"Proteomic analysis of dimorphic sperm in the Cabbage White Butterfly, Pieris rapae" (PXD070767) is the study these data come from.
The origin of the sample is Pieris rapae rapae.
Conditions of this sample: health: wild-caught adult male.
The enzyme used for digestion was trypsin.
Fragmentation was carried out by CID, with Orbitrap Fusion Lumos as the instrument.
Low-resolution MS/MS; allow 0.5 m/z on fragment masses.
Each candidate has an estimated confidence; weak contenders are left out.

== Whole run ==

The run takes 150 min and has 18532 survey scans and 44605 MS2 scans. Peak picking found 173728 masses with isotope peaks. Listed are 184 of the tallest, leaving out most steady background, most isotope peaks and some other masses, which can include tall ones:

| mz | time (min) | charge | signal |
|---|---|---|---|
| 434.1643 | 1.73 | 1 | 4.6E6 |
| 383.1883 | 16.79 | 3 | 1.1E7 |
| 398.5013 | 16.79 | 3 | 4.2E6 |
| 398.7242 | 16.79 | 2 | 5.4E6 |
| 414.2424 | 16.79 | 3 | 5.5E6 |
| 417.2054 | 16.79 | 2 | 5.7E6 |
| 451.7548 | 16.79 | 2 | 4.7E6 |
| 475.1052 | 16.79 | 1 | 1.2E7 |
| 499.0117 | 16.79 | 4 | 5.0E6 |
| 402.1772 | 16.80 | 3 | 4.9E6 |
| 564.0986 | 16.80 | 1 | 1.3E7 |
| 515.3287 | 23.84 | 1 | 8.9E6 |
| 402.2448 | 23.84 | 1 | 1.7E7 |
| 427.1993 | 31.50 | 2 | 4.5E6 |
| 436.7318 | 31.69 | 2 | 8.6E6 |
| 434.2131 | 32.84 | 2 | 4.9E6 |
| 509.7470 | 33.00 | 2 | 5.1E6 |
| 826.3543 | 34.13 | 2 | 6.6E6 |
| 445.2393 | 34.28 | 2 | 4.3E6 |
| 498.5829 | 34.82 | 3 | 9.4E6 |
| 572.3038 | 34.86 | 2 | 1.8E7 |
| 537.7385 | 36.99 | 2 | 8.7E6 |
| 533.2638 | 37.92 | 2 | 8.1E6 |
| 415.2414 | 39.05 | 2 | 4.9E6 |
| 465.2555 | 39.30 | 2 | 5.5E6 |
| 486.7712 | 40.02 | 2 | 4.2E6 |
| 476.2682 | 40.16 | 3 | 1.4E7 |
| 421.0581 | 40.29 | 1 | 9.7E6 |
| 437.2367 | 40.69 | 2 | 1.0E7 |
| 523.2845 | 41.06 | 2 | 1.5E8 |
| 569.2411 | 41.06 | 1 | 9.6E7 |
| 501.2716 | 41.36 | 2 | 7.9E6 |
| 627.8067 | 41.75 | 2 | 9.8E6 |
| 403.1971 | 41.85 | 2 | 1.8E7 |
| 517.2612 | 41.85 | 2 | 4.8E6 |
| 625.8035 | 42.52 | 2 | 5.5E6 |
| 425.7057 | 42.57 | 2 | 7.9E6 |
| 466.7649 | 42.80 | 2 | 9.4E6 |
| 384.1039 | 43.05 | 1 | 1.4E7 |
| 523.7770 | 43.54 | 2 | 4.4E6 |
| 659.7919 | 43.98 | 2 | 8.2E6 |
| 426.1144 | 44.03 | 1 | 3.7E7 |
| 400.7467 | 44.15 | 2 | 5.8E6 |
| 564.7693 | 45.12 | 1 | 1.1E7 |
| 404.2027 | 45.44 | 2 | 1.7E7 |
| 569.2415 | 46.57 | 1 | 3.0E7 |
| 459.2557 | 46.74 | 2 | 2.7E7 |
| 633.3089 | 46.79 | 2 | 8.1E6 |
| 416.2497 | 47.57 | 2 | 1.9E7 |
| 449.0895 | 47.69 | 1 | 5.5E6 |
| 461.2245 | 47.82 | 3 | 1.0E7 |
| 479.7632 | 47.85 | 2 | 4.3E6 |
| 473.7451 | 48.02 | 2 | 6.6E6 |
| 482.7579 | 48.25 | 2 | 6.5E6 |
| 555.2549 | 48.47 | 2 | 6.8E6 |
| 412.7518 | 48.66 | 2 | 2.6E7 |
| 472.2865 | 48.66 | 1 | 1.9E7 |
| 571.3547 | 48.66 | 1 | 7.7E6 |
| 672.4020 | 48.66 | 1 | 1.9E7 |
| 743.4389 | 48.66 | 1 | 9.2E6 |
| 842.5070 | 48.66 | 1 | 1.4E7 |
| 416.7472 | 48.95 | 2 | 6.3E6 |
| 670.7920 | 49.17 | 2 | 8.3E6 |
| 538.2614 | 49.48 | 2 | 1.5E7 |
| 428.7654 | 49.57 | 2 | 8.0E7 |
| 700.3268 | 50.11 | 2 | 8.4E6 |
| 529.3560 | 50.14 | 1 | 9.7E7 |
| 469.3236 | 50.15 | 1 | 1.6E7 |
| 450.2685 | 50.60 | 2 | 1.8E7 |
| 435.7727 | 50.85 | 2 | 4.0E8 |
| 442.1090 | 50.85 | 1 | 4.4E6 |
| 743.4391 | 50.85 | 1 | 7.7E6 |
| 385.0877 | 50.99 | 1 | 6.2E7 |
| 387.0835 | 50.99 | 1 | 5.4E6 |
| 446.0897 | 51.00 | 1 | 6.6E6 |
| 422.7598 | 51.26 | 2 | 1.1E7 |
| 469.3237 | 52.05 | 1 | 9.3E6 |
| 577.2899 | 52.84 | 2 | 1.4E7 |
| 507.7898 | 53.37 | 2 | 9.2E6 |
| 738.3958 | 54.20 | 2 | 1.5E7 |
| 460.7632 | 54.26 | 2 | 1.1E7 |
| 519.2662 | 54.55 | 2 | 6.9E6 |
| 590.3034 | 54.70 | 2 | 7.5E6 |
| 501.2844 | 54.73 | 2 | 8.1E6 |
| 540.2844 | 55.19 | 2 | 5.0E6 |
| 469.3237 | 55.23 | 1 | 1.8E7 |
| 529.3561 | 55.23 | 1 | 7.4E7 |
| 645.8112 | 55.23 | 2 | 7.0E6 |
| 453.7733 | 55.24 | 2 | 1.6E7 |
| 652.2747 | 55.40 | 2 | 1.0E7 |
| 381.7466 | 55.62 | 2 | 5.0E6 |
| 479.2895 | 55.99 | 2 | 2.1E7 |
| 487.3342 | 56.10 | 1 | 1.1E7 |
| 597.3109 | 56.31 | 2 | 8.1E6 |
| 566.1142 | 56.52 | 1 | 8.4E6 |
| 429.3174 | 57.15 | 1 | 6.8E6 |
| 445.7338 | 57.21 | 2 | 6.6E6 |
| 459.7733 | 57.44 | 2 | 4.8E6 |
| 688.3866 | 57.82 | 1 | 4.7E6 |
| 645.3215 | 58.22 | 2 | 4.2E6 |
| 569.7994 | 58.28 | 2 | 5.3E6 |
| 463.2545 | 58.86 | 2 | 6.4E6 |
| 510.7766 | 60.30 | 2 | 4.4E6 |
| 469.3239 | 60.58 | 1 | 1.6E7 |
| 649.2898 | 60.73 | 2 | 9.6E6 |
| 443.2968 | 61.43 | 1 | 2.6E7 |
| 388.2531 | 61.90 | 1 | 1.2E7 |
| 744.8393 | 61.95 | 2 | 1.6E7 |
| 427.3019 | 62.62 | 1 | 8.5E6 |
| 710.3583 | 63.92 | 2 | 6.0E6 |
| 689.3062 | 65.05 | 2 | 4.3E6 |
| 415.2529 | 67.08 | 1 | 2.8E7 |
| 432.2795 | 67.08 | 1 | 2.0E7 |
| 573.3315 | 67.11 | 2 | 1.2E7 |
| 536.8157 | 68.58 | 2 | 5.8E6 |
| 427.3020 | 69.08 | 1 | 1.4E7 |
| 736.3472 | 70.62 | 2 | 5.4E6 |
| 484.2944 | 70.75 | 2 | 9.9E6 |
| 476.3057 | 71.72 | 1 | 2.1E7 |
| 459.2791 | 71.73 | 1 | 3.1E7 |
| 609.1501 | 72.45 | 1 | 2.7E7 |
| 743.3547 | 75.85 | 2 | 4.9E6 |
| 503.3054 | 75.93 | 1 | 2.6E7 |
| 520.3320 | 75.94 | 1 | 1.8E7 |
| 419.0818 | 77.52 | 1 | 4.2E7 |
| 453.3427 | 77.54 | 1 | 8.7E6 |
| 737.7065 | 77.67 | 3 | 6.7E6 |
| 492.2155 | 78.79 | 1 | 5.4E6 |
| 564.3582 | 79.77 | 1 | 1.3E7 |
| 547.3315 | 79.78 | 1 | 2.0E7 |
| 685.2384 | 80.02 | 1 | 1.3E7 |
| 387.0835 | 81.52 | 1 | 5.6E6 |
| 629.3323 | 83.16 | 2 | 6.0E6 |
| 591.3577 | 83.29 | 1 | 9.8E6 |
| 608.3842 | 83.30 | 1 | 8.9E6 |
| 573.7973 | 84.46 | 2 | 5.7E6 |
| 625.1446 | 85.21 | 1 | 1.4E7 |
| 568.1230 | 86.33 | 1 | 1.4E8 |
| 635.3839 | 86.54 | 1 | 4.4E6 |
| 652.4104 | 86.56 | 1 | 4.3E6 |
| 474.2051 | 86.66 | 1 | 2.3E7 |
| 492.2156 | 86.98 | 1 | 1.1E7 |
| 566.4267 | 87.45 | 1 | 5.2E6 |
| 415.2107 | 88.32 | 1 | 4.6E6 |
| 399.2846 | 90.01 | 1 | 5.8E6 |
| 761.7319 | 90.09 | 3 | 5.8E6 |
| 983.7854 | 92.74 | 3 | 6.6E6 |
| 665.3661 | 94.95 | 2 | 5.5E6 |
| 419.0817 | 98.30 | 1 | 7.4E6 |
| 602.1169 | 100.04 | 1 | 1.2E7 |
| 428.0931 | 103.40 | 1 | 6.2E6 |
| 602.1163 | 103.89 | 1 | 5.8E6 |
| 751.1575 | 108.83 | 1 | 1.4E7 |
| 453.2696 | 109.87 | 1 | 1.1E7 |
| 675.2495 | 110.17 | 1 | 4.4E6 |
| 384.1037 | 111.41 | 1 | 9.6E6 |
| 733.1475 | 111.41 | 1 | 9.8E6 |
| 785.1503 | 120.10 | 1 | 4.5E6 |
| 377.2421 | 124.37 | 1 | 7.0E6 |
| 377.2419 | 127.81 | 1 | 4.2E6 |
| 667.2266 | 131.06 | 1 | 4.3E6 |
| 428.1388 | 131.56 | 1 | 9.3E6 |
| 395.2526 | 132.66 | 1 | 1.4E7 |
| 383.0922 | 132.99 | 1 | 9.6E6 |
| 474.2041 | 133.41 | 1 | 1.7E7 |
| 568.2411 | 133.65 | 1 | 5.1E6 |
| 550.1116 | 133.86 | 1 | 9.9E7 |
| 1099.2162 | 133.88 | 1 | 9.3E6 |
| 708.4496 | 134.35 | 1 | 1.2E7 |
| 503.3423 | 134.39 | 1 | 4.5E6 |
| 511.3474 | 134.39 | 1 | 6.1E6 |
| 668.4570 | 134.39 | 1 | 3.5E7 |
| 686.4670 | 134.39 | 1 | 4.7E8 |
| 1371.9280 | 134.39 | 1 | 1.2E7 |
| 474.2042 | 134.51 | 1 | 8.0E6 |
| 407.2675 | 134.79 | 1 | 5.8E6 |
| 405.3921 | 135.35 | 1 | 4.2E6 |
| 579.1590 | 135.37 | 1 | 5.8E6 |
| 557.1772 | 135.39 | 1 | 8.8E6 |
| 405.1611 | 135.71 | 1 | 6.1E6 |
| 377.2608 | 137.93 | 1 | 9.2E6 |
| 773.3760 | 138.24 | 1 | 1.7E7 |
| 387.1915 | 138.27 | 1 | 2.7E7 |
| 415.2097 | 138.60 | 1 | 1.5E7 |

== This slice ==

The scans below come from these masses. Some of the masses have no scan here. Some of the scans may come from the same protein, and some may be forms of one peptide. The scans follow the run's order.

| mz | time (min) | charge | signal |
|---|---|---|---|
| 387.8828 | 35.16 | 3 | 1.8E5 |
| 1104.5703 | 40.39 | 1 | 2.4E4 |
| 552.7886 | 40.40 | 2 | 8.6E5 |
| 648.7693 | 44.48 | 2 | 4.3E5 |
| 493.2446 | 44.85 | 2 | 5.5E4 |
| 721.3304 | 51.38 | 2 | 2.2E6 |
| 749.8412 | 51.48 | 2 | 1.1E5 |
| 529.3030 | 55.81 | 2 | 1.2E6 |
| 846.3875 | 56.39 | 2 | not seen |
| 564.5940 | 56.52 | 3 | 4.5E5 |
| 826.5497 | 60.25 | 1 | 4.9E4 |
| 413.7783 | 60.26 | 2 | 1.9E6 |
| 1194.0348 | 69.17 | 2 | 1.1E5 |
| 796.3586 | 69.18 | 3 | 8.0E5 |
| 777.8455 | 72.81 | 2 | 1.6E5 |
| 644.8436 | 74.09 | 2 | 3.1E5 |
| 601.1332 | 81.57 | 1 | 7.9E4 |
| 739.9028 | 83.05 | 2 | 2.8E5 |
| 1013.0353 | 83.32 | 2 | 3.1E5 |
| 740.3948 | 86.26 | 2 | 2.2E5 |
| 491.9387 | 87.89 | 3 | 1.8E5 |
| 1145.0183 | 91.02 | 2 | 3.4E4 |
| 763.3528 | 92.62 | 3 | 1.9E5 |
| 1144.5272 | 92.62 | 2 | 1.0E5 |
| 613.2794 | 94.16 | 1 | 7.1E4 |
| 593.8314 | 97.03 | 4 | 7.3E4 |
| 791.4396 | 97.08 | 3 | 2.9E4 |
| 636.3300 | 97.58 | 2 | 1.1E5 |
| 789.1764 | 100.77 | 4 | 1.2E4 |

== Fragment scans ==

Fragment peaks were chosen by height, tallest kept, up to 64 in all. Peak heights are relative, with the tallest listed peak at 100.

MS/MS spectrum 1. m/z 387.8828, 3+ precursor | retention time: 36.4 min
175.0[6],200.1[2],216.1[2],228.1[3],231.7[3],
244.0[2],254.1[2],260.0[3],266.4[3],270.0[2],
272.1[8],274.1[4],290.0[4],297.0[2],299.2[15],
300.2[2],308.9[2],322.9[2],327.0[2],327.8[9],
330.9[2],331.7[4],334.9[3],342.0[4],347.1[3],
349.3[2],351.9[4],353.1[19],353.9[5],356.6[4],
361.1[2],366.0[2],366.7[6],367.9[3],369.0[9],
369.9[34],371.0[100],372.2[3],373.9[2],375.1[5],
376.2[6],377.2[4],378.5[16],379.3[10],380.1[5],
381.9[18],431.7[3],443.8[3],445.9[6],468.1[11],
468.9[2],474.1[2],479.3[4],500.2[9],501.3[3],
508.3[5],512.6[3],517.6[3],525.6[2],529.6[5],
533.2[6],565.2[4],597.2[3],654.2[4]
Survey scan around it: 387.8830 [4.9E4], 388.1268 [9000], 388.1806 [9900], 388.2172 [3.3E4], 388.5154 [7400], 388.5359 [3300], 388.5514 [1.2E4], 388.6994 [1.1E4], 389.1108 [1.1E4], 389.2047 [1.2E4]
Matches:
* HKIEGPDLPR | near certain
Source protein: Uncharacterized protein (PMACD_LOCUS12373, A0A821VVD4, Pieris macdunnoughi)
Ions assigned: precursor-H2O^3+ at 381.9 | y5^2+ at 299.2 | y6^2+ at 327.8 | y4 at 500.2 | y2 at 272.1 | y1 at 175.0 | b4 at 508.3 | b5 at 565.2 | y6 at 654.2 | y4 iso1 at 501.3 | y5 at 597.2 | y2-H2O at 254.1

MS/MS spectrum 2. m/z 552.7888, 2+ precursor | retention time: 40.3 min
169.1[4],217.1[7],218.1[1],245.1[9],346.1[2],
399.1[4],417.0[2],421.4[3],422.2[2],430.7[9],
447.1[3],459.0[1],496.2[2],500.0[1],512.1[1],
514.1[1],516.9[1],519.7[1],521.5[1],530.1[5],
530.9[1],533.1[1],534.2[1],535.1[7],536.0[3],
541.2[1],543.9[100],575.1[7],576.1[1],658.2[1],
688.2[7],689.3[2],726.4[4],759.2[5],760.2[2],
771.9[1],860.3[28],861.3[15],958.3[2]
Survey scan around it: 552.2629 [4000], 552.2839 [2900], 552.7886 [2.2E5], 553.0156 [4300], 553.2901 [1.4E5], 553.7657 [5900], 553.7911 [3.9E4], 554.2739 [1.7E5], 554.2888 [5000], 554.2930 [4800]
Matches:
* IMTAIQNGEK | near certain
Source protein: Uncharacterized protein (PMACD_LOCUS12373, A0A821VVD4, Pieris macdunnoughi)
Ions assigned: precursor-H2O^2+ at 543.9 | y8 at 860.3 | y8 iso1 at 861.3 | b2 at 245.1 | y8^2+ at 430.7 | a2 at 217.1 | y6 at 688.2 | y5 at 575.1 | b5 at 530.1 | y7 at 759.2 | b4-H2O at 399.1 | y4 at 447.1 | y9^2+ at 496.2 | b4 at 417.0 | b3 at 346.1 | y7 iso1 at 760.2 | y6 iso1 at 689.3 | y5 iso1 at 576.1 | b5 iso1 at 530.9 | b6 at 658.2 | b5-H2O at 512.1

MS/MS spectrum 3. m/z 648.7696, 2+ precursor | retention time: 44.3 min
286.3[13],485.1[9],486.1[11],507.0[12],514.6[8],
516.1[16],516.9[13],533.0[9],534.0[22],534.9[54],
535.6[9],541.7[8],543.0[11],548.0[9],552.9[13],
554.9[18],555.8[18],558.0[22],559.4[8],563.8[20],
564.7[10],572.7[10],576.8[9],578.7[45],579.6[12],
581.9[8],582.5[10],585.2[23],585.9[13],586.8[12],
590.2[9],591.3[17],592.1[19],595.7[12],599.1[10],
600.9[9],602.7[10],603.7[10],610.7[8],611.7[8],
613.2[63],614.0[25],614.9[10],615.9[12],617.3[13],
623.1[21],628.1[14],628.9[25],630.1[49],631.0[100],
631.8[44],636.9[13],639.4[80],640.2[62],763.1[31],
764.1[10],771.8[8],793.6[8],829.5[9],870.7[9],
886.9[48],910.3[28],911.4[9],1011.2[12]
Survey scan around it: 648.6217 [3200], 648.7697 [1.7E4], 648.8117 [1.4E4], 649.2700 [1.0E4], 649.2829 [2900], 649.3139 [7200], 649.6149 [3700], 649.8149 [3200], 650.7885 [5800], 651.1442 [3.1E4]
Matches:
* ADVTFDDDNER | near certain
Source protein: Uncharacterized protein (PIBRA_LOCUS4234, A0A9P0T8T5, Pieris brassicae)
Ions assigned: precursor-H2O^2+ at 639.4 | y10^2+ at 613.2 | y6 at 763.1 | y7 at 910.3 | b5 at 534.0 | y9^2+ at 555.8 | b5-H2O or y4-NH3 at 516.1 | y8 at 1011.2 | y4 at 533.0 | y7 iso1 at 911.4

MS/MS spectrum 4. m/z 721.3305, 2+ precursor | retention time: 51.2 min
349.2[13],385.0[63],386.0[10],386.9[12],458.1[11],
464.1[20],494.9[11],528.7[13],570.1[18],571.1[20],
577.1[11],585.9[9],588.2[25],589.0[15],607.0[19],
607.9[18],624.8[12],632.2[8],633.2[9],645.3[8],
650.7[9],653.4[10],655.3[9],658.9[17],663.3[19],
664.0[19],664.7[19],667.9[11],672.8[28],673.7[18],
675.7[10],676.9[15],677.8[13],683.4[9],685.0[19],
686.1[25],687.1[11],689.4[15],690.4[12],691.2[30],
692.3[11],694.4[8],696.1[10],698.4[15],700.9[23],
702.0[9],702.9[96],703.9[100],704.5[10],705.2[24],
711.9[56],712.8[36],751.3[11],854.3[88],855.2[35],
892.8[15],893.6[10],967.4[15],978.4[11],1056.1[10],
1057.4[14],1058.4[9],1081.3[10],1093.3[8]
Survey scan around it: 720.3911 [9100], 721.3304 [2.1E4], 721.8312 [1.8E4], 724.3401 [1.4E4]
Matches:
* ASDSNIYNLDSSR | near certain
Source protein: Uncharacterized protein (PMACD_LOCUS12373, A0A821VVD4, Pieris macdunnoughi)
Ions assigned: y7 at 854.3 | precursor-H2O^2+ at 711.9 | y7 iso1 at 855.2 | y6 at 691.2 | b6 at 588.2 | b6-NH3 at 571.1 | y4 at 464.1 | y8 at 967.4 | y3 at 349.2 | y5 at 577.1 | b7 at 751.3 | b9 at 978.4 | b5-NH3 at 458.1 | y6 iso1 at 692.3 | b10 at 1093.3

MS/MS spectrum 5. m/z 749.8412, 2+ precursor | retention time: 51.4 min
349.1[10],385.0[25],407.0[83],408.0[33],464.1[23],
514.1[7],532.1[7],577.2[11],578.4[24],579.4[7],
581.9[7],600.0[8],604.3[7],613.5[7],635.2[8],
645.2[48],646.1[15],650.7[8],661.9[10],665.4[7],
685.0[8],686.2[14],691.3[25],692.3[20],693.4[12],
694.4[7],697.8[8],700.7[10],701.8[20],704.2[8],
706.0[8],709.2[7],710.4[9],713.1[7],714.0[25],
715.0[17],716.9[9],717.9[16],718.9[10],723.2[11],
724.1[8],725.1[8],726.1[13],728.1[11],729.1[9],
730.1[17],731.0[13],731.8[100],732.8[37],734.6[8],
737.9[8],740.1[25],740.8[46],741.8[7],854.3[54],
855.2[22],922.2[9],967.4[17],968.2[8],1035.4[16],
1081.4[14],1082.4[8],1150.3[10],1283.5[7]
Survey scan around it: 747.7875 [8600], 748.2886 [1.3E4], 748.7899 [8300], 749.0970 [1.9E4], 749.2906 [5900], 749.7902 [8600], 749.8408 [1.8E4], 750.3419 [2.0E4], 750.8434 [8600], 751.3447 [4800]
Compared with scan 4, this peptide measures about 57.02 Da heavier. Recurring here: that scan's y3, y4, y5, y6, y7 and y8. Moved by the same mass: that scan's b6 to 645.2, b9 to 1035.4, b10 to 1150.3.
Matches:
* [Carbamidomethyl]-ASDSNIYNLDSSR | likely
Source protein: Uncharacterized protein (PMACD_LOCUS12373, A0A821VVD4, Pieris macdunnoughi), if the peptide is right
Ions assigned: y7 at 854.3 | b6 at 645.2 | precursor-H2O^2+ at 740.8 | y6 at 691.3 | y4 at 464.1 | y7 iso1 at 855.2 | y8 at 967.4 | b9 at 1035.4 | b6 iso1 at 646.1 | y9 at 1081.4 | y5 at 577.2 | y3 at 349.1 | b10 at 1150.3 | b8 at 922.2 | y8 iso1 at 968.2 | y9 iso1 at 1082.4 | b5 at 532.1 | y11 at 1283.5 | b5-H2O at 514.1

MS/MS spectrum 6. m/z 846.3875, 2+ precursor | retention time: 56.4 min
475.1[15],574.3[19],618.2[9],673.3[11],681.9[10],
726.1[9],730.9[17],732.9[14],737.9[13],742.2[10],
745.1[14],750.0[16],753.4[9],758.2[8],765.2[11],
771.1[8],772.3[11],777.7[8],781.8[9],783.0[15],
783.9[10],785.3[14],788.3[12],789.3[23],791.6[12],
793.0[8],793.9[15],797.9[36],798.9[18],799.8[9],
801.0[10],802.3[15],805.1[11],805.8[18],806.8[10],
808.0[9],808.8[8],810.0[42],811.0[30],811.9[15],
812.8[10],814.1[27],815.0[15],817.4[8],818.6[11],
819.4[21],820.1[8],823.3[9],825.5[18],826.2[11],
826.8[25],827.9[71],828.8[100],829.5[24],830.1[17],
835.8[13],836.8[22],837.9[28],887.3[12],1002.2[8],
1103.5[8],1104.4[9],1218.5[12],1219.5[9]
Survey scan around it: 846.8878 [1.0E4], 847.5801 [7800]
Matches:
* C[Carbamidomethyl]ALEDTDDVVVHYR | very likely
Source protein: Uncharacterized protein (PMACD_LOCUS12373, A0A821VVD4, Pieris macdunnoughi)
Ions assigned: y4 at 574.3 | y12^2+ at 730.9 | y3 at 475.1 | y7 at 887.3 | y10 at 1218.5 | y5 at 673.3 | y6 at 772.3 | y10 iso1 at 1219.5 | y9 at 1103.5

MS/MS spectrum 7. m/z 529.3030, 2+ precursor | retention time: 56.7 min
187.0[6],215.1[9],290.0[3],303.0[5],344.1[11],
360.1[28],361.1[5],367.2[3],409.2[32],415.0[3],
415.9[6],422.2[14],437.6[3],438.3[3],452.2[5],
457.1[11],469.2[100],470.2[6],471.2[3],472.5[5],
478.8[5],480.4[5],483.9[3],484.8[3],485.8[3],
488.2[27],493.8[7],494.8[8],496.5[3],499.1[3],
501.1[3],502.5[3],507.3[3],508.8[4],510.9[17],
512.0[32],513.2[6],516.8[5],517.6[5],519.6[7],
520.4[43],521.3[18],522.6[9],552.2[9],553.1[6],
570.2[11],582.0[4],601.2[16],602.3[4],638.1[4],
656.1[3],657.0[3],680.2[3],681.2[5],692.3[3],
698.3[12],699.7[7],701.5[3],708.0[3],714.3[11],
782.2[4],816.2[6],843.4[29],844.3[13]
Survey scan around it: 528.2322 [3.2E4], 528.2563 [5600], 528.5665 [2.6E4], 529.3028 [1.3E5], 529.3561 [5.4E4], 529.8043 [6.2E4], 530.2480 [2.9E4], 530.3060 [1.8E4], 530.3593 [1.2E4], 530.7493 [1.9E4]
Matches:
* TIELLQGQR | near certain
Source protein: Uncharacterized protein (PMACD_LOCUS12373, A0A821VVD4, Pieris macdunnoughi)
Ions assigned: precursor-H2O^2+ at 520.4 | y7 at 843.4 | y3 at 360.1 | y4 at 488.2 | y5 at 601.2 | y7^2+ at 422.2 | y7 iso1 at 844.3 | b6 at 698.3 | b3 at 344.1 | y6 at 714.3 | b4 at 457.1 | b5 at 570.2 | b2 at 215.1 | b5-H2O at 552.2 | a2 at 187.0 | y3 iso1 at 361.1 | b6-NH3 at 681.2 | y2 at 303.0 | y5 iso1 at 602.3

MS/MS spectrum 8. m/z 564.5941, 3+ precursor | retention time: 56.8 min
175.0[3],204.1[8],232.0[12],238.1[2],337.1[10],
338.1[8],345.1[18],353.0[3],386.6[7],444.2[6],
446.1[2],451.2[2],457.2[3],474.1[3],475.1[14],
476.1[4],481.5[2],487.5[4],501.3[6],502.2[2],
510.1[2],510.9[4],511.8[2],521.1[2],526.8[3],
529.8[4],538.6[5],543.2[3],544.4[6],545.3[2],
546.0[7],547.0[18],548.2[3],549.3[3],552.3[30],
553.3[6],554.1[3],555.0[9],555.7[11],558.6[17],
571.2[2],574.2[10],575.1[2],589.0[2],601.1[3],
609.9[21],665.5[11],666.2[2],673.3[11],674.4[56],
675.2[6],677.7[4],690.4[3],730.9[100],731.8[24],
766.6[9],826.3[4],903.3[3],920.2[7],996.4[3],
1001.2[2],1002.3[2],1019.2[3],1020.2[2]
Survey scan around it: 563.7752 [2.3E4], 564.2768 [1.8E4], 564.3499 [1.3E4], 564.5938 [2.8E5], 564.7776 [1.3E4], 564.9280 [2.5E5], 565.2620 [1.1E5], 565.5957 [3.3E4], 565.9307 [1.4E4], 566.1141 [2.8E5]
Same neutral mass as scan 6, in a different charge state and at about the same time. Recurring here: scan 6's y3, y4, y5 and y12^2+.
Matches:
* C[Carbamidomethyl]ALEDTDDVVVHYR | near certain
Source protein: Uncharacterized protein (PMACD_LOCUS12373, A0A821VVD4, Pieris macdunnoughi)
Ions assigned: y12^2+ at 730.9 | y11^2+ at 674.4 | y9^2+ at 552.3 | y10^2+ at 609.9 | b3 at 345.1 | precursor-H2O^3+ at 558.6 | y3 at 475.1 | b2 at 232.0 | y5 at 673.3 | y11-H2O^2+ at 665.5 | y4 at 574.2 | y5^2+ at 337.1 | y13^2+ at 766.6 | a2 at 204.1 | b8 at 920.2 | y3 iso1 at 476.1 | b12^2+ at 677.7 | y1 at 175.0 | b4 at 474.1 | b5-H2O at 571.2 | y4 iso1 at 575.1 | b9^2+ at 510.1

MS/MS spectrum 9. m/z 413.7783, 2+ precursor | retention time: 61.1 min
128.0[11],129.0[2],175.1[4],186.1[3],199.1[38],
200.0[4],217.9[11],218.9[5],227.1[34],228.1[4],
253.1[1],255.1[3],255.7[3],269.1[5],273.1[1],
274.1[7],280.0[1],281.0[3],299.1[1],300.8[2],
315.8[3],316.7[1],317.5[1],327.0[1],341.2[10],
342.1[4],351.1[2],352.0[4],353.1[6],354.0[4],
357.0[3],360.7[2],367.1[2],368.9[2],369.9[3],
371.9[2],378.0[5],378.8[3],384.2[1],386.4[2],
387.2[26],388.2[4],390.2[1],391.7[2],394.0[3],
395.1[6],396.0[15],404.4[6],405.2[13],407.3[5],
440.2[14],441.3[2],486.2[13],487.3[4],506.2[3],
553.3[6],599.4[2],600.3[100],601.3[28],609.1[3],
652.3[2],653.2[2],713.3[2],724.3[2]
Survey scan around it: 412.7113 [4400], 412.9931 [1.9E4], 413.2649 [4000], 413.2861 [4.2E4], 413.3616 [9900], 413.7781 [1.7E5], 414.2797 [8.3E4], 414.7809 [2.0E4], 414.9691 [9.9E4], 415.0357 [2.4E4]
Matches:
* LLNVIVR | very likely
Source protein: Uncharacterized protein (PMACD_LOCUS12373, A0A821VVD4, Pieris macdunnoughi)
Ions assigned: y5 at 600.3 | a2 at 199.1 | b2 at 227.1 | y5 iso1 at 601.3 | y3 at 387.2 | b4 at 440.2 | y4 at 486.2 | b3 at 341.2 | y2 at 274.1 | b5 at 553.3 | y3 iso1 at 388.2 | y4 iso1 at 487.3 | y1 at 175.1 | b6 at 652.3 | b4 iso1 at 441.3

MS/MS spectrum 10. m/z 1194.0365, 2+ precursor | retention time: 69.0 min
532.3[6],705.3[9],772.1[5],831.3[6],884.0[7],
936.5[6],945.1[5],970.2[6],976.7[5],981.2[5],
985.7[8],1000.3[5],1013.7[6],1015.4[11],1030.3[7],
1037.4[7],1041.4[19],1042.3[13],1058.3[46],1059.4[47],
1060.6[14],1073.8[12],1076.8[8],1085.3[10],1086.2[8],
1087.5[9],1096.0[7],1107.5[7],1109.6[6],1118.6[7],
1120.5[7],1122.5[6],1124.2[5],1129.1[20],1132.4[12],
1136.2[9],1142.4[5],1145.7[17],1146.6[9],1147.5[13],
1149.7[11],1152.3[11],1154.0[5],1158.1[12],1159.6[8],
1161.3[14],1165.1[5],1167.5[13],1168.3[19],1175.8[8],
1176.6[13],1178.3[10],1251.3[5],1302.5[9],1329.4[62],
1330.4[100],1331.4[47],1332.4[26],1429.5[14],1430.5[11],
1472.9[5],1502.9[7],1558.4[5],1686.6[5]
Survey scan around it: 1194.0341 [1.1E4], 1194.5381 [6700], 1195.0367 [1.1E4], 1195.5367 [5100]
Matches:
* IGEQFQQQVPFTC[Carbamidomethyl]SDC[Carbamidomethyl]SVEK | toss-up
Source protein: Uncharacterized protein (PMACD_LOCUS12373, A0A821VVD4, Pieris macdunnoughi), if the peptide is right
Ions assigned: y11 at 1329.4 | b9 at 1058.3 | b9-NH3 at 1041.4 | b9-NH3 iso1 at 1042.3 | y9 at 1085.3 | b11 at 1302.5 | y9 iso1 at 1086.2 | a9 at 1030.3 | b7 at 831.3

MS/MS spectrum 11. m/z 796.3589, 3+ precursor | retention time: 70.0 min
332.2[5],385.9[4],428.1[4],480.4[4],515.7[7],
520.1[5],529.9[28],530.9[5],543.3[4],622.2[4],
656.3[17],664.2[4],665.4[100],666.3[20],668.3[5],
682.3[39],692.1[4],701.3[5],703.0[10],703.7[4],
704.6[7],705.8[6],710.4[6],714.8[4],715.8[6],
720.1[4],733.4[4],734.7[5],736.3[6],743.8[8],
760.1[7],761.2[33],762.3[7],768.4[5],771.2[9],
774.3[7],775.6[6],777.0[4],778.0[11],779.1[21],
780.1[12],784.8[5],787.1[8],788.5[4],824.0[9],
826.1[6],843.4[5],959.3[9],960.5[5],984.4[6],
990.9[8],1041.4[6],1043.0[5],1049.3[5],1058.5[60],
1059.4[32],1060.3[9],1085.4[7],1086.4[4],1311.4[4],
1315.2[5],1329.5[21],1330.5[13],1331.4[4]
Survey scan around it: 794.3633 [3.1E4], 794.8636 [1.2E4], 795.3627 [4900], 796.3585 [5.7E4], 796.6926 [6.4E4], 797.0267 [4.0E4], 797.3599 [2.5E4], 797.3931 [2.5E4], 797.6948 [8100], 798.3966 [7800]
Matches:
* IGEQFQQQVPFTC[Carbamidomethyl]SDC[Carbamidomethyl]SVEK | very likely
Source protein: Uncharacterized protein (PMACD_LOCUS12373, A0A821VVD4, Pieris macdunnoughi)
Ions assigned: y11^2+ at 665.4 | b9 at 1058.5 | b9 iso1 at 1059.4 | b9^2+ at 529.9 | y11 at 1329.5 | y13^2+ at 779.1 | y11-H2O^2+ at 656.3 | y11 iso1 at 1330.5 | b8 at 959.3 | y7 at 824.0 | y9 at 1085.4 | y8 at 984.4 | b9-NH3 at 1041.4 | b8 iso1 at 960.5 | y12^2+ at 714.8 | y9 iso1 at 1086.4 | y5 at 622.2 | b4 at 428.1

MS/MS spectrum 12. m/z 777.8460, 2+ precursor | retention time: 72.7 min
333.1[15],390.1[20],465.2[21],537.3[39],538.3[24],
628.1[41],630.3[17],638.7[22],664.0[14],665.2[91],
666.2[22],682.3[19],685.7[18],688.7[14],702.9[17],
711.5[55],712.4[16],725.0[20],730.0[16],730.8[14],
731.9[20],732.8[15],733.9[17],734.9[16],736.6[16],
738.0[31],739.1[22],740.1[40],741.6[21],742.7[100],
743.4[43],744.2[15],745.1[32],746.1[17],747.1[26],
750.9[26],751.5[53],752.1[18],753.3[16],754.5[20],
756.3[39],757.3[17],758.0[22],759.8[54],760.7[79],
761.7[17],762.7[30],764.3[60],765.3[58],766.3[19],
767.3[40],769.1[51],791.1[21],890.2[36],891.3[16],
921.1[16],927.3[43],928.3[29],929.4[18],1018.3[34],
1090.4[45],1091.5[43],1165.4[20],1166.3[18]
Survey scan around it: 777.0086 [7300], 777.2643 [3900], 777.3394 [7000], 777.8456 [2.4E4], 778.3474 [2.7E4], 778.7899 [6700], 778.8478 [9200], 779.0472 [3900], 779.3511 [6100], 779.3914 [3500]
Matches:
* DYGEYYVQFGSAR | near certain
Source protein: Uncharacterized protein (PMACD_LOCUS12373, A0A821VVD4, Pieris macdunnoughi)
Ions assigned: y6 at 665.2 | y7 at 764.3 | precursor-H2O^2+ at 769.1 | y9 at 1090.4 | y8 at 927.3 | b5 at 628.1 | y5 at 537.3 | b7 at 890.2 | b8 at 1018.3 | y8 iso1 at 928.3 | y6 iso1 at 666.2 | y11^2+ at 638.7 | b6 at 791.1 | y4 at 390.1 | b9 at 1165.4 | b9 iso1 at 1166.3 | b7 iso1 at 891.3 | y3 at 333.1

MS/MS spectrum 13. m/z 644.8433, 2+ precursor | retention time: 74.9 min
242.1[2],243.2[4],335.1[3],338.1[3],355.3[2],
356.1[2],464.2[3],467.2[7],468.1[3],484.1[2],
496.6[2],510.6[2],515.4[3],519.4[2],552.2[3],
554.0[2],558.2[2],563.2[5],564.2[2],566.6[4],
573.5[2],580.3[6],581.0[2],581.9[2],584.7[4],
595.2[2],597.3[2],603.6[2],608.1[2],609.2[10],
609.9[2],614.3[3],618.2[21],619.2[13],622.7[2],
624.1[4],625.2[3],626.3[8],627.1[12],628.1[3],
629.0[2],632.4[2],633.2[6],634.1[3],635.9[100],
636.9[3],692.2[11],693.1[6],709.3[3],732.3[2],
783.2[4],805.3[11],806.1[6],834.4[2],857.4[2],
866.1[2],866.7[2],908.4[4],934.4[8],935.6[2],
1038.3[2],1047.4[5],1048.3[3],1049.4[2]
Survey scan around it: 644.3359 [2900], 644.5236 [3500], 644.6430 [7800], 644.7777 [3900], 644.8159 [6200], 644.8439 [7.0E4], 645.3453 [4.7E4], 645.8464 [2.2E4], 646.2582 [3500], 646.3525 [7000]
Matches:
* QLLEIEVEGMK | near certain
Source protein: Uncharacterized protein (PMACD_LOCUS12373, A0A821VVD4, Pieris macdunnoughi)
Ions assigned: precursor-H2O^2+ at 635.9 | y6 at 692.2 | y7 at 805.3 | y8 at 934.4 | b4-NH3 at 467.2 | y6 iso1 at 693.1 | b5-NH3 at 580.3 | y9 at 1047.4 | y5 at 563.2 | b3-NH3 at 338.1 | y4 at 464.2 | y9 iso1 at 1048.3 | b6-NH3 at 709.3 | b4-NH3 iso1 at 468.1 | y3 at 335.1 | b3 at 355.3 | b5 at 597.3 | b2 at 242.1

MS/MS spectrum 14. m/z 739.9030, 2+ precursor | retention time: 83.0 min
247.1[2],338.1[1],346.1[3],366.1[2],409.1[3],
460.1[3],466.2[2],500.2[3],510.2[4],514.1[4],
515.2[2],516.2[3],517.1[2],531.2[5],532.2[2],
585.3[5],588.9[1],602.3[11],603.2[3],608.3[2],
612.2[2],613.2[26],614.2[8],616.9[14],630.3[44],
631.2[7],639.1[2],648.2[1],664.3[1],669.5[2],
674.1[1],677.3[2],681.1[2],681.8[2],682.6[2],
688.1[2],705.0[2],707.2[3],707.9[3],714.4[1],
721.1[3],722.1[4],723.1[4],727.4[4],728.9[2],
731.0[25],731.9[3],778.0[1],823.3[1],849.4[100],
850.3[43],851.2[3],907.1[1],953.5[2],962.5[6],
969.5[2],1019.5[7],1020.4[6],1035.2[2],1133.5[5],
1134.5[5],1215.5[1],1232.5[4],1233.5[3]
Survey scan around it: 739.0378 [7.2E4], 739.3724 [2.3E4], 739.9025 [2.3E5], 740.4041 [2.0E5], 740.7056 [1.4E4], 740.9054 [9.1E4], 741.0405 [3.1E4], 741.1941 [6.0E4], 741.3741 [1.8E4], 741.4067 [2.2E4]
Matches:
* VFVNGIPLETSFR | near certain
Source protein: Uncharacterized protein (PMACD_LOCUS12373, A0A821VVD4, Pieris macdunnoughi)
Ions assigned: y7 at 849.4 | b6 at 630.3 | y7 iso1 at 850.3 | b6-NH3 at 613.2 | precursor-H2O^2+ at 731.0 | y11^2+ at 616.9 | a6 at 602.3 | b6-NH3 iso1 at 614.2 | b6 iso1 at 631.2 | y9 at 1019.5 | y8 at 962.5 | y10 at 1133.5 | y11 at 1232.5 | b7 at 727.4 | y4 at 510.2 | b4 at 460.1 | y3 at 409.1 | b3 at 346.1 | b5-NH3 at 500.2 | y11 iso1 at 1233.5 | b2 at 247.1

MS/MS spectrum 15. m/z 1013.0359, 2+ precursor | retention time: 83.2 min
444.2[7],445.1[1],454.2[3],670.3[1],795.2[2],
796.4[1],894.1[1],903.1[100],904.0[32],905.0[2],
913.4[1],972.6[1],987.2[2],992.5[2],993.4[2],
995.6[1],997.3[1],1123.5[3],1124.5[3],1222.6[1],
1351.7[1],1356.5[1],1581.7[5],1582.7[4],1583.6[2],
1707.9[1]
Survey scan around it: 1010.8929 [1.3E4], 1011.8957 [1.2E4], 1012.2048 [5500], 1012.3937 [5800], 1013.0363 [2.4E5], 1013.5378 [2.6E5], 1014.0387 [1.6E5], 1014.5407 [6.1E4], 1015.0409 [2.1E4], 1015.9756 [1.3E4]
Matches:
* GYPPSGDEVIPGSVLLPATR | very likely
Source protein: Uncharacterized protein (PMACD_LOCUS12373, A0A821VVD4, Pieris macdunnoughi)
Ions assigned: y18^2+ at 903.1 | y4 at 444.2 | b16 at 1581.7 | b16 iso1 at 1582.7 | y11 at 1123.5 | y11 iso1 at 1124.5 | y10-NH3 at 993.4 | y10-H2O at 992.5 | b10-H2O at 997.3 | y6 at 670.3 | y9 at 913.4 | y4 iso1 at 445.1

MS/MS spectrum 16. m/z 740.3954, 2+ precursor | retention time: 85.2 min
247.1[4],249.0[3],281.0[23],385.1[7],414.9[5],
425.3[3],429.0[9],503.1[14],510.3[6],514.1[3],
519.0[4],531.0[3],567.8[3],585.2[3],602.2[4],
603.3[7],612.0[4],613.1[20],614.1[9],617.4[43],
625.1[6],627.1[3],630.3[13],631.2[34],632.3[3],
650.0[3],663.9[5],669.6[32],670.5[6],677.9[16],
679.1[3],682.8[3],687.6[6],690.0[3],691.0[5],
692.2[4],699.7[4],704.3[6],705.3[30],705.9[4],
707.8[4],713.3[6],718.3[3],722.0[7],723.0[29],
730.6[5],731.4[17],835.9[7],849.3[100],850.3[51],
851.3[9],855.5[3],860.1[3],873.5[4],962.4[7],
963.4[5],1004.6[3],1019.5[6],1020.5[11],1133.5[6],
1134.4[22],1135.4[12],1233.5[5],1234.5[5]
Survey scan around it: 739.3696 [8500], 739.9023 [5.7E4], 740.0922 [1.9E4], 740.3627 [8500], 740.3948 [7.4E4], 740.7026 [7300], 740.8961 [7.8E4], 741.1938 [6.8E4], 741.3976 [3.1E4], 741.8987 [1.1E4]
Against scan 14, the neutral mass is about 0.98 Da heavier. The peaks in common include that scan's b2, y7, y8 and y9.
Matches:
* VFVN[Deamidated]GIPLETSFR | very likely
Source protein: Uncharacterized protein (PMACD_LOCUS12373, A0A821VVD4, Pieris macdunnoughi)
Ions assigned: y7 at 849.3 | y7 iso1 at 850.3 | y11^2+ at 617.4 | b6 at 631.2 | y10 at 1134.4 | b6-H2O at 613.1 | precursor-H2O^2+ at 731.4 | y10 iso1 at 1135.4 | b6-H2O iso1 at 614.1 | y8 at 962.4 | a6 at 603.3 | y9 at 1019.5 | y11 at 1233.5 | y11 iso1 at 1234.5 | y8 iso1 at 963.4 | b2 at 247.1 | b6 iso1 at 632.3 | y10^2+ at 567.8

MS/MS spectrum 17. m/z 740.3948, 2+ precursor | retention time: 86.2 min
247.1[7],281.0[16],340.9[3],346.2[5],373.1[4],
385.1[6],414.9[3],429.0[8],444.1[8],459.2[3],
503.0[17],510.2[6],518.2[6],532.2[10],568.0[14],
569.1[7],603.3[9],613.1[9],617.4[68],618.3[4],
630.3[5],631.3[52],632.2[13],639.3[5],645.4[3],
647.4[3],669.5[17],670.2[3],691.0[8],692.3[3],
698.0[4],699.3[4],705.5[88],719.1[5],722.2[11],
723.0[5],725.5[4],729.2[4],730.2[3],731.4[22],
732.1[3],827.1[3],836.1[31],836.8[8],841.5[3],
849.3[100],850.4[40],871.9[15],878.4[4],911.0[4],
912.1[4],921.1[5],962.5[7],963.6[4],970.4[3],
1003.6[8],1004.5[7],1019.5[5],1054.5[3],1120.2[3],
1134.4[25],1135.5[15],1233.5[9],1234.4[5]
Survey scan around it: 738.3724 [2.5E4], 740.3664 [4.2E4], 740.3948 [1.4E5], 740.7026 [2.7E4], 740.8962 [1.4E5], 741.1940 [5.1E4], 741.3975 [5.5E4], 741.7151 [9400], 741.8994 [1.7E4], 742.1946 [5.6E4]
The same precursor as scan 16. The peaks in common include scan 16's b6, y7, y8, y9, y10, y10^2+, y11 and y11^2+.
Matches:
* VFVN[Deamidated]GIPLETSFR | near certain
Source protein: Uncharacterized protein (PMACD_LOCUS12373, A0A821VVD4, Pieris macdunnoughi)
Ions assigned: y7 at 849.3 | y11^2+ at 617.4 | b6 at 631.3 | y7 iso1 at 850.4 | y10 at 1134.4 | precursor-H2O^2+ at 731.4 | y10 iso1 at 1135.5 | y10^2+ at 568.0 | b6 iso1 at 632.2 | y11 at 1233.5 | b6-H2O at 613.1 | a6 at 603.3 | b4-NH3 at 444.1 | y12^2+ at 691.0 | b2 at 247.1 | y8 at 962.5 | b5 at 518.2 | y11 iso1 at 1234.4 | y9 at 1019.5 | y5 at 639.3 | b3 at 346.2 | y8 iso1 at 963.6 | b9 at 970.4 | b10-NH3 at 1054.5 | b8 at 841.5

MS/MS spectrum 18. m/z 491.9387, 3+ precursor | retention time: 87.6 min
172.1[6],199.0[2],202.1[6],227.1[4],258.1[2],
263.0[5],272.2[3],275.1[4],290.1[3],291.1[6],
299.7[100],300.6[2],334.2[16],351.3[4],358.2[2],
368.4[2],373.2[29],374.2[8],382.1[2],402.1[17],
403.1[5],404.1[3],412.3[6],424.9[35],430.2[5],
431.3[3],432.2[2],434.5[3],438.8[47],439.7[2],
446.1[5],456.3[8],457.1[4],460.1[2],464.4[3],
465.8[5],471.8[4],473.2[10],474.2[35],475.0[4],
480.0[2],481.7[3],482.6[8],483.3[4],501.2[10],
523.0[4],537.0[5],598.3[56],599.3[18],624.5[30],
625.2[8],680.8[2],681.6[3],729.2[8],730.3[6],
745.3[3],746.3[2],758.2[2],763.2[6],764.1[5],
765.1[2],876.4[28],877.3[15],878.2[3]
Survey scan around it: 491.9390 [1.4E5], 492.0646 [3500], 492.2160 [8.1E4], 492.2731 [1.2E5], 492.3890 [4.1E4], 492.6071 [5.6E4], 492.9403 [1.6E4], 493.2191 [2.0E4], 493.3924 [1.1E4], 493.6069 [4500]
Matches:
* ILMHYAFPVNLR | near certain
Source protein: Uncharacterized protein (PIBRA_LOCUS4234, A0A9P0T8T5, Pieris brassicae)
Ions assigned: y5^2+ at 299.7 | y5 at 598.3 | b7^2+ at 438.8 | y10^2+ at 624.5 | y6^2+ at 373.2 | b7 at 876.4 | y5 iso1 at 599.3 | y3 at 402.1 | b7 iso1 at 877.3 | y4 at 501.2 | b6 at 729.2 | y3 iso1 at 403.1 | b2 at 227.1 | y6 at 745.3 | b3 at 358.2

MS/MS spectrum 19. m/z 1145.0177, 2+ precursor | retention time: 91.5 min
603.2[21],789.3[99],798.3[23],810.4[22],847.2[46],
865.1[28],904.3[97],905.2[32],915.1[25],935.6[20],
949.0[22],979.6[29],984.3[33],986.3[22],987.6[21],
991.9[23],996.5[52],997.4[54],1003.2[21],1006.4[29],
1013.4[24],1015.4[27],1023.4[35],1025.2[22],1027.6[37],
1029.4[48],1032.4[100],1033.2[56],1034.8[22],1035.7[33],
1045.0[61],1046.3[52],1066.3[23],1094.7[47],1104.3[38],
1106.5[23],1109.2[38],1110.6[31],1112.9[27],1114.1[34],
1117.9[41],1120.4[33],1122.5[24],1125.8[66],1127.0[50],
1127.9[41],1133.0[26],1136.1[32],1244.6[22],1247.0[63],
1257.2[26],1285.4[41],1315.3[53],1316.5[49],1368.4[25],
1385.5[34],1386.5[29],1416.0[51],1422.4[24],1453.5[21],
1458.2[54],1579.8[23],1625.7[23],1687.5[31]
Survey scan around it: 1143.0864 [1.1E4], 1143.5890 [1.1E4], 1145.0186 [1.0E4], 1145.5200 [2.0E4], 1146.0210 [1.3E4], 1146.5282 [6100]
Matches:
* TQDFGDYFAVIQN[Deamidated]GEGLEER | very likely
Source protein: Uncharacterized protein (PMACD_LOCUS12373, A0A821VVD4, Pieris macdunnoughi)
Ions assigned: y9 at 1032.4 | y7 at 789.3 | y8 at 904.3 | y9 iso1 at 1033.2 | y19^2+ at 1094.7 | b12 at 1385.5 | precursor-H2O^2+ at 1136.1 | y8 iso1 at 905.2 | b12 iso1 at 1386.5 | y14 at 1625.7 | y11 at 1244.6 | y5 at 603.2

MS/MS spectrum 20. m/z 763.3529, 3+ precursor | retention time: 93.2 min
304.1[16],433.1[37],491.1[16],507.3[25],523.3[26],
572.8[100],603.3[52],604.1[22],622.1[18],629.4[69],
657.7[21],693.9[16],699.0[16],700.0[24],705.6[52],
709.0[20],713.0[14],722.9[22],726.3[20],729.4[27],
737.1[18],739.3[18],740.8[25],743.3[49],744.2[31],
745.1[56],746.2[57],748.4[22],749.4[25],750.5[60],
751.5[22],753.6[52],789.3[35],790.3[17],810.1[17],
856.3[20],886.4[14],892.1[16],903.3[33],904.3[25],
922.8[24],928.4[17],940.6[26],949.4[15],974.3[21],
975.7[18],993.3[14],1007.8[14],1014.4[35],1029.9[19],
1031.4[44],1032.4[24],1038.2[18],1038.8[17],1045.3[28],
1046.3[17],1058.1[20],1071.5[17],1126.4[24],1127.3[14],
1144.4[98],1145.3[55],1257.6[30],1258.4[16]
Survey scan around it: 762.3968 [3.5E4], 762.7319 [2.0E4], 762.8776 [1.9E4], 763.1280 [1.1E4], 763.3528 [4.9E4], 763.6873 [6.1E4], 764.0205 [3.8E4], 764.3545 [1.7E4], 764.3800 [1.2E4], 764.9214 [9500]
Matches:
* TQDFGDYFAVIQNGEGLEER | near certain
Source protein: Uncharacterized protein (PMACD_LOCUS12373, A0A821VVD4, Pieris macdunnoughi)
Ions assigned: y10^2+ or b10^2+ at 572.8 | b10 or y10 at 1144.4 | b11^2+ at 629.4 | b13^2+ at 750.5 | y5 at 603.3 | y9 at 1031.4 | y3 at 433.1 | y7 at 789.3 | y9-NH3 at 1014.4 | y8 at 903.3 | b11 at 1257.6 | b9 at 1045.3 | y9 iso1 at 1032.4 | b10-H2O or y10-H2O at 1126.4 | y5 iso1 at 604.1 | b8 at 974.3 | y12^2+ at 657.7 | y18^2+ at 1029.9 | y11^2+ at 622.1 | y7 iso1 at 790.3 | b17^2+ at 928.4 | b9 iso1 at 1046.3 | b11 iso1 at 1258.4 | y2 at 304.1 | y8-NH3 at 886.4

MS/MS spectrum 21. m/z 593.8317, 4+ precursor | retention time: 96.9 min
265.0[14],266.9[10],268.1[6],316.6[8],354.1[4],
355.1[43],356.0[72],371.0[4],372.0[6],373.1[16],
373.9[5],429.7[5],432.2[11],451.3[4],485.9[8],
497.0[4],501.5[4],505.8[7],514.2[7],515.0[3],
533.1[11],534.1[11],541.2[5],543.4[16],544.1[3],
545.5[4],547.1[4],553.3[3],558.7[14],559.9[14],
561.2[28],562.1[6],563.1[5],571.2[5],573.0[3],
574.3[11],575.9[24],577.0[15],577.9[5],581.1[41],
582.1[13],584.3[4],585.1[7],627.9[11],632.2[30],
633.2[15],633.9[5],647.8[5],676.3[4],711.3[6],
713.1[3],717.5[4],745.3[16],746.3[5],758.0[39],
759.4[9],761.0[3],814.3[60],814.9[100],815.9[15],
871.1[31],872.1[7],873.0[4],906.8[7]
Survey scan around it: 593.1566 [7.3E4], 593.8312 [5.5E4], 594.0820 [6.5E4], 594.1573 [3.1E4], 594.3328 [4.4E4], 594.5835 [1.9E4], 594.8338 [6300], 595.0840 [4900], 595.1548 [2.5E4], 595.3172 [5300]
Matches:
* KKVDVLSEELLPYIIAEQER | near certain
Source protein: Uncharacterized protein (PMACD_LOCUS12373, A0A821VVD4, Pieris macdunnoughi)
Ions assigned: b14^2+ at 814.9 | b15^3+ at 581.1 | b13^2+ at 758.0 | b15^2+ at 871.1 | y5 at 632.2 | y4 at 561.2 | b14^3+ at 543.4 | y6 at 745.3 | y6^2+ at 373.1 | y5 iso1 at 633.2 | b11^2+ at 627.9 | y3 at 432.2 | y5^2+ at 316.6 | y4 iso1 at 562.1 | b10^2+ at 571.2 | y6 iso1 at 746.3 | b12^2+ at 676.3 | y4-NH3 at 544.1

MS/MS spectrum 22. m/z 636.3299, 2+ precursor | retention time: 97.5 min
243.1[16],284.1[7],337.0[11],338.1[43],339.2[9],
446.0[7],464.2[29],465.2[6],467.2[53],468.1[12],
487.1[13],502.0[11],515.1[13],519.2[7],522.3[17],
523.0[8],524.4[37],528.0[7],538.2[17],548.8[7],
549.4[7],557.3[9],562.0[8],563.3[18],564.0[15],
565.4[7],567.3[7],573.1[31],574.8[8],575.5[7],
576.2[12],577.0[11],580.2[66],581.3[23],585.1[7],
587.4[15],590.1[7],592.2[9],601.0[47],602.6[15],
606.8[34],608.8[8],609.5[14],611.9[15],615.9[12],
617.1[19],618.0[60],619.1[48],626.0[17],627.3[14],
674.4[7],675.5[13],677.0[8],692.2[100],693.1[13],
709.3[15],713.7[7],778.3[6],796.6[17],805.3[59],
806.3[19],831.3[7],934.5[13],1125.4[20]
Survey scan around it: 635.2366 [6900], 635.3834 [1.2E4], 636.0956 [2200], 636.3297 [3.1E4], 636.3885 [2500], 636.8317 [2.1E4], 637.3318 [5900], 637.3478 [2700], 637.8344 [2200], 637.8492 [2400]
Relative to scan 13, the neutral mass is about 17.03 Da lighter. Shared peaks include that scan's y4, y5, y6, y7 and y8. Moved by the same mass: scan 13's b3 to 338.1, b5 to 580.2.
Matches:
* [Gln->pyro-Glu]-QLLEIEVEGMK | near certain
Source protein: Uncharacterized protein (PMACD_LOCUS12373, A0A821VVD4, Pieris macdunnoughi)
Ions assigned: y6 at 692.2 | b5 at 580.2 | y7 at 805.3 | b4 at 467.2 | b3 at 338.1 | y9^2+ at 524.4 | y4 at 464.2 | b5 iso1 at 581.3 | b10 at 1125.4 | y7 iso1 at 806.3 | y5 at 563.3 | b6 at 709.3 | precursor-H2O^2+ at 627.3 | y8 at 934.5 | y6 iso1 at 693.1 | b4 iso1 at 468.1 | y4 iso1 at 465.2

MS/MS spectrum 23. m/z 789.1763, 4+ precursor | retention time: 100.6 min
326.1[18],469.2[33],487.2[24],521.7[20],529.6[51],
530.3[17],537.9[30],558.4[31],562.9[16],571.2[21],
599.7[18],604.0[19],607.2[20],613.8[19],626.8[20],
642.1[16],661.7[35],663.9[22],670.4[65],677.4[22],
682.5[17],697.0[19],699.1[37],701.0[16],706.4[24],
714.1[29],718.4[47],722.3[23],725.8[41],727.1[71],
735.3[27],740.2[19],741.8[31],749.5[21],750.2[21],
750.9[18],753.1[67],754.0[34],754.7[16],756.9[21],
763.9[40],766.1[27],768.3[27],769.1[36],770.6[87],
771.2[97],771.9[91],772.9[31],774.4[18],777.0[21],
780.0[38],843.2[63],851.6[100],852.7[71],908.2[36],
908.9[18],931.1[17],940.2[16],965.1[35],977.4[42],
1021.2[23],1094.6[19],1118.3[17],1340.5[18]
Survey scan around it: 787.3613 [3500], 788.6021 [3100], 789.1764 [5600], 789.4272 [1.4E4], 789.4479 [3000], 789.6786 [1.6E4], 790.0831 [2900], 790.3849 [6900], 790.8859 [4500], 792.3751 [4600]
Matches:
* ILDDALKDLDINIDPLLPPEAAVDDPKPK | very likely
Source protein: a variant or close relative of Adenylate kinase 7 (PIBRA_LOCUS3658, A0A9P0X7Q9, Pieris brassicae)
Ions assigned: y16^2+ at 851.6 | b13^2+ at 727.1 | b12^2+ at 670.4 | y15^3+ at 529.6 | y6 at 699.1 | y17^2+ at 908.2 | b7 at 769.1 | y18^2+ at 965.1 | y4 at 469.2 | y19^2+ at 1021.2 | y9 at 940.2

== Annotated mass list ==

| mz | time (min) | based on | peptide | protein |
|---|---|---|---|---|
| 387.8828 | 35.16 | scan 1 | HKIEGPDLPR | Uncharacterized protein (A0A821VVD4) |
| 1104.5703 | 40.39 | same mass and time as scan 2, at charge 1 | IMTAIQNGEK | Uncharacterized protein (A0A821VVD4) |
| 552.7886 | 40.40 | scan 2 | IMTAIQNGEK | Uncharacterized protein (A0A821VVD4) |
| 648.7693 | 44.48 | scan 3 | ADVTFDDDNER | Uncharacterized protein (A0A9P0T8T5) |
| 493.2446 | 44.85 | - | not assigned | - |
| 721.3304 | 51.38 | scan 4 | ASDSNIYNLDSSR | Uncharacterized protein (A0A821VVD4) |
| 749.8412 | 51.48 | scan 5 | [Carbamidomethyl]-ASDSNIYNLDSSR (uncertain) | Uncharacterized protein (A0A821VVD4), if the peptide is right |
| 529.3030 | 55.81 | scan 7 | TIELLQGQR | Uncharacterized protein (A0A821VVD4) |
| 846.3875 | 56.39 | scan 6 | C[Carbamidomethyl]ALEDTDDVVVHYR | Uncharacterized protein (A0A821VVD4) |
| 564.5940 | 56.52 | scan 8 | C[Carbamidomethyl]ALEDTDDVVVHYR | Uncharacterized protein (A0A821VVD4) |
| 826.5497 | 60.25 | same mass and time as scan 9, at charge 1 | LLNVIVR | Uncharacterized protein (A0A821VVD4) |
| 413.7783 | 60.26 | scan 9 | LLNVIVR | Uncharacterized protein (A0A821VVD4) |
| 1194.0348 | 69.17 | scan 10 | IGEQFQQQVPFTC[Carbamidomethyl]SDC[Carbamidomethyl]SVEK (uncertain) | Uncharacterized protein (A0A821VVD4), if the peptide is right |
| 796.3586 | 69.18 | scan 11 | IGEQFQQQVPFTC[Carbamidomethyl]SDC[Carbamidomethyl]SVEK | Uncharacterized protein (A0A821VVD4) |
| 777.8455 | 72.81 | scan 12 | DYGEYYVQFGSAR | Uncharacterized protein (A0A821VVD4) |
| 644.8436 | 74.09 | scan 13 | QLLEIEVEGMK | Uncharacterized protein (A0A821VVD4) |
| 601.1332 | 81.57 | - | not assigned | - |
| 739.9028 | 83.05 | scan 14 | VFVNGIPLETSFR | Uncharacterized protein (A0A821VVD4) |
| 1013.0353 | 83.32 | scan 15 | GYPPSGDEVIPGSVLLPATR | Uncharacterized protein (A0A821VVD4) |
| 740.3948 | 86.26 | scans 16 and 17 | VFVN[Deamidated]GIPLETSFR | Uncharacterized protein (A0A821VVD4) |
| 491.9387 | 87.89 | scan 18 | ILMHYAFPVNLR | Uncharacterized protein (A0A9P0T8T5) |
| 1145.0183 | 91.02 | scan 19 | TQDFGDYFAVIQN[Deamidated]GEGLEER | Uncharacterized protein (A0A821VVD4) |
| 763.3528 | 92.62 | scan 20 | TQDFGDYFAVIQNGEGLEER | Uncharacterized protein (A0A821VVD4) |
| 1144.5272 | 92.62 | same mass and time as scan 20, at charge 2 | TQDFGDYFAVIQNGEGLEER | Uncharacterized protein (A0A821VVD4) |
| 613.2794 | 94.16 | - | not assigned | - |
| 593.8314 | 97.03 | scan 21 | KKVDVLSEELLPYIIAEQER | Uncharacterized protein (A0A821VVD4) |
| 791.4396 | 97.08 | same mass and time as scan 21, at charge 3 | KKVDVLSEELLPYIIAEQER | Uncharacterized protein (A0A821VVD4) |
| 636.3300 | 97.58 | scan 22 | [Gln->pyro-Glu]-QLLEIEVEGMK | Uncharacterized protein (A0A821VVD4) |
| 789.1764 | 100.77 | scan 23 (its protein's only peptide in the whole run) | ILDDALKDLDINIDPLLPPEAAVDDPKPK | a variant or close relative of Adenylate kinase 7 (A0A9P0X7Q9) (rests on one peptide) |

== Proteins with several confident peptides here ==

- Scans 1, 2, 4, 6, 7, 8, 9, 11, 12, 13, 14, 15, 16, 17, 19, 20, 21 and 22: 13 peptides of Uncharacterized protein (PMACD_LOCUS12373, A0A821VVD4, Pieris macdunnoughi). These scans cover residues 16-35, 56-75, 83-92, 167-176, 199-212, 338-350, 373-381, 396-415, 426-456 and 567-599 of its 666 residues. Scans 5 and 10 may belong here too.
- Scans 3 and 18: 2 peptides of Uncharacterized protein (PIBRA_LOCUS4234, A0A9P0T8T5, Pieris brassicae). These scans cover residues 7-17 and 147-158 of its 491 residues.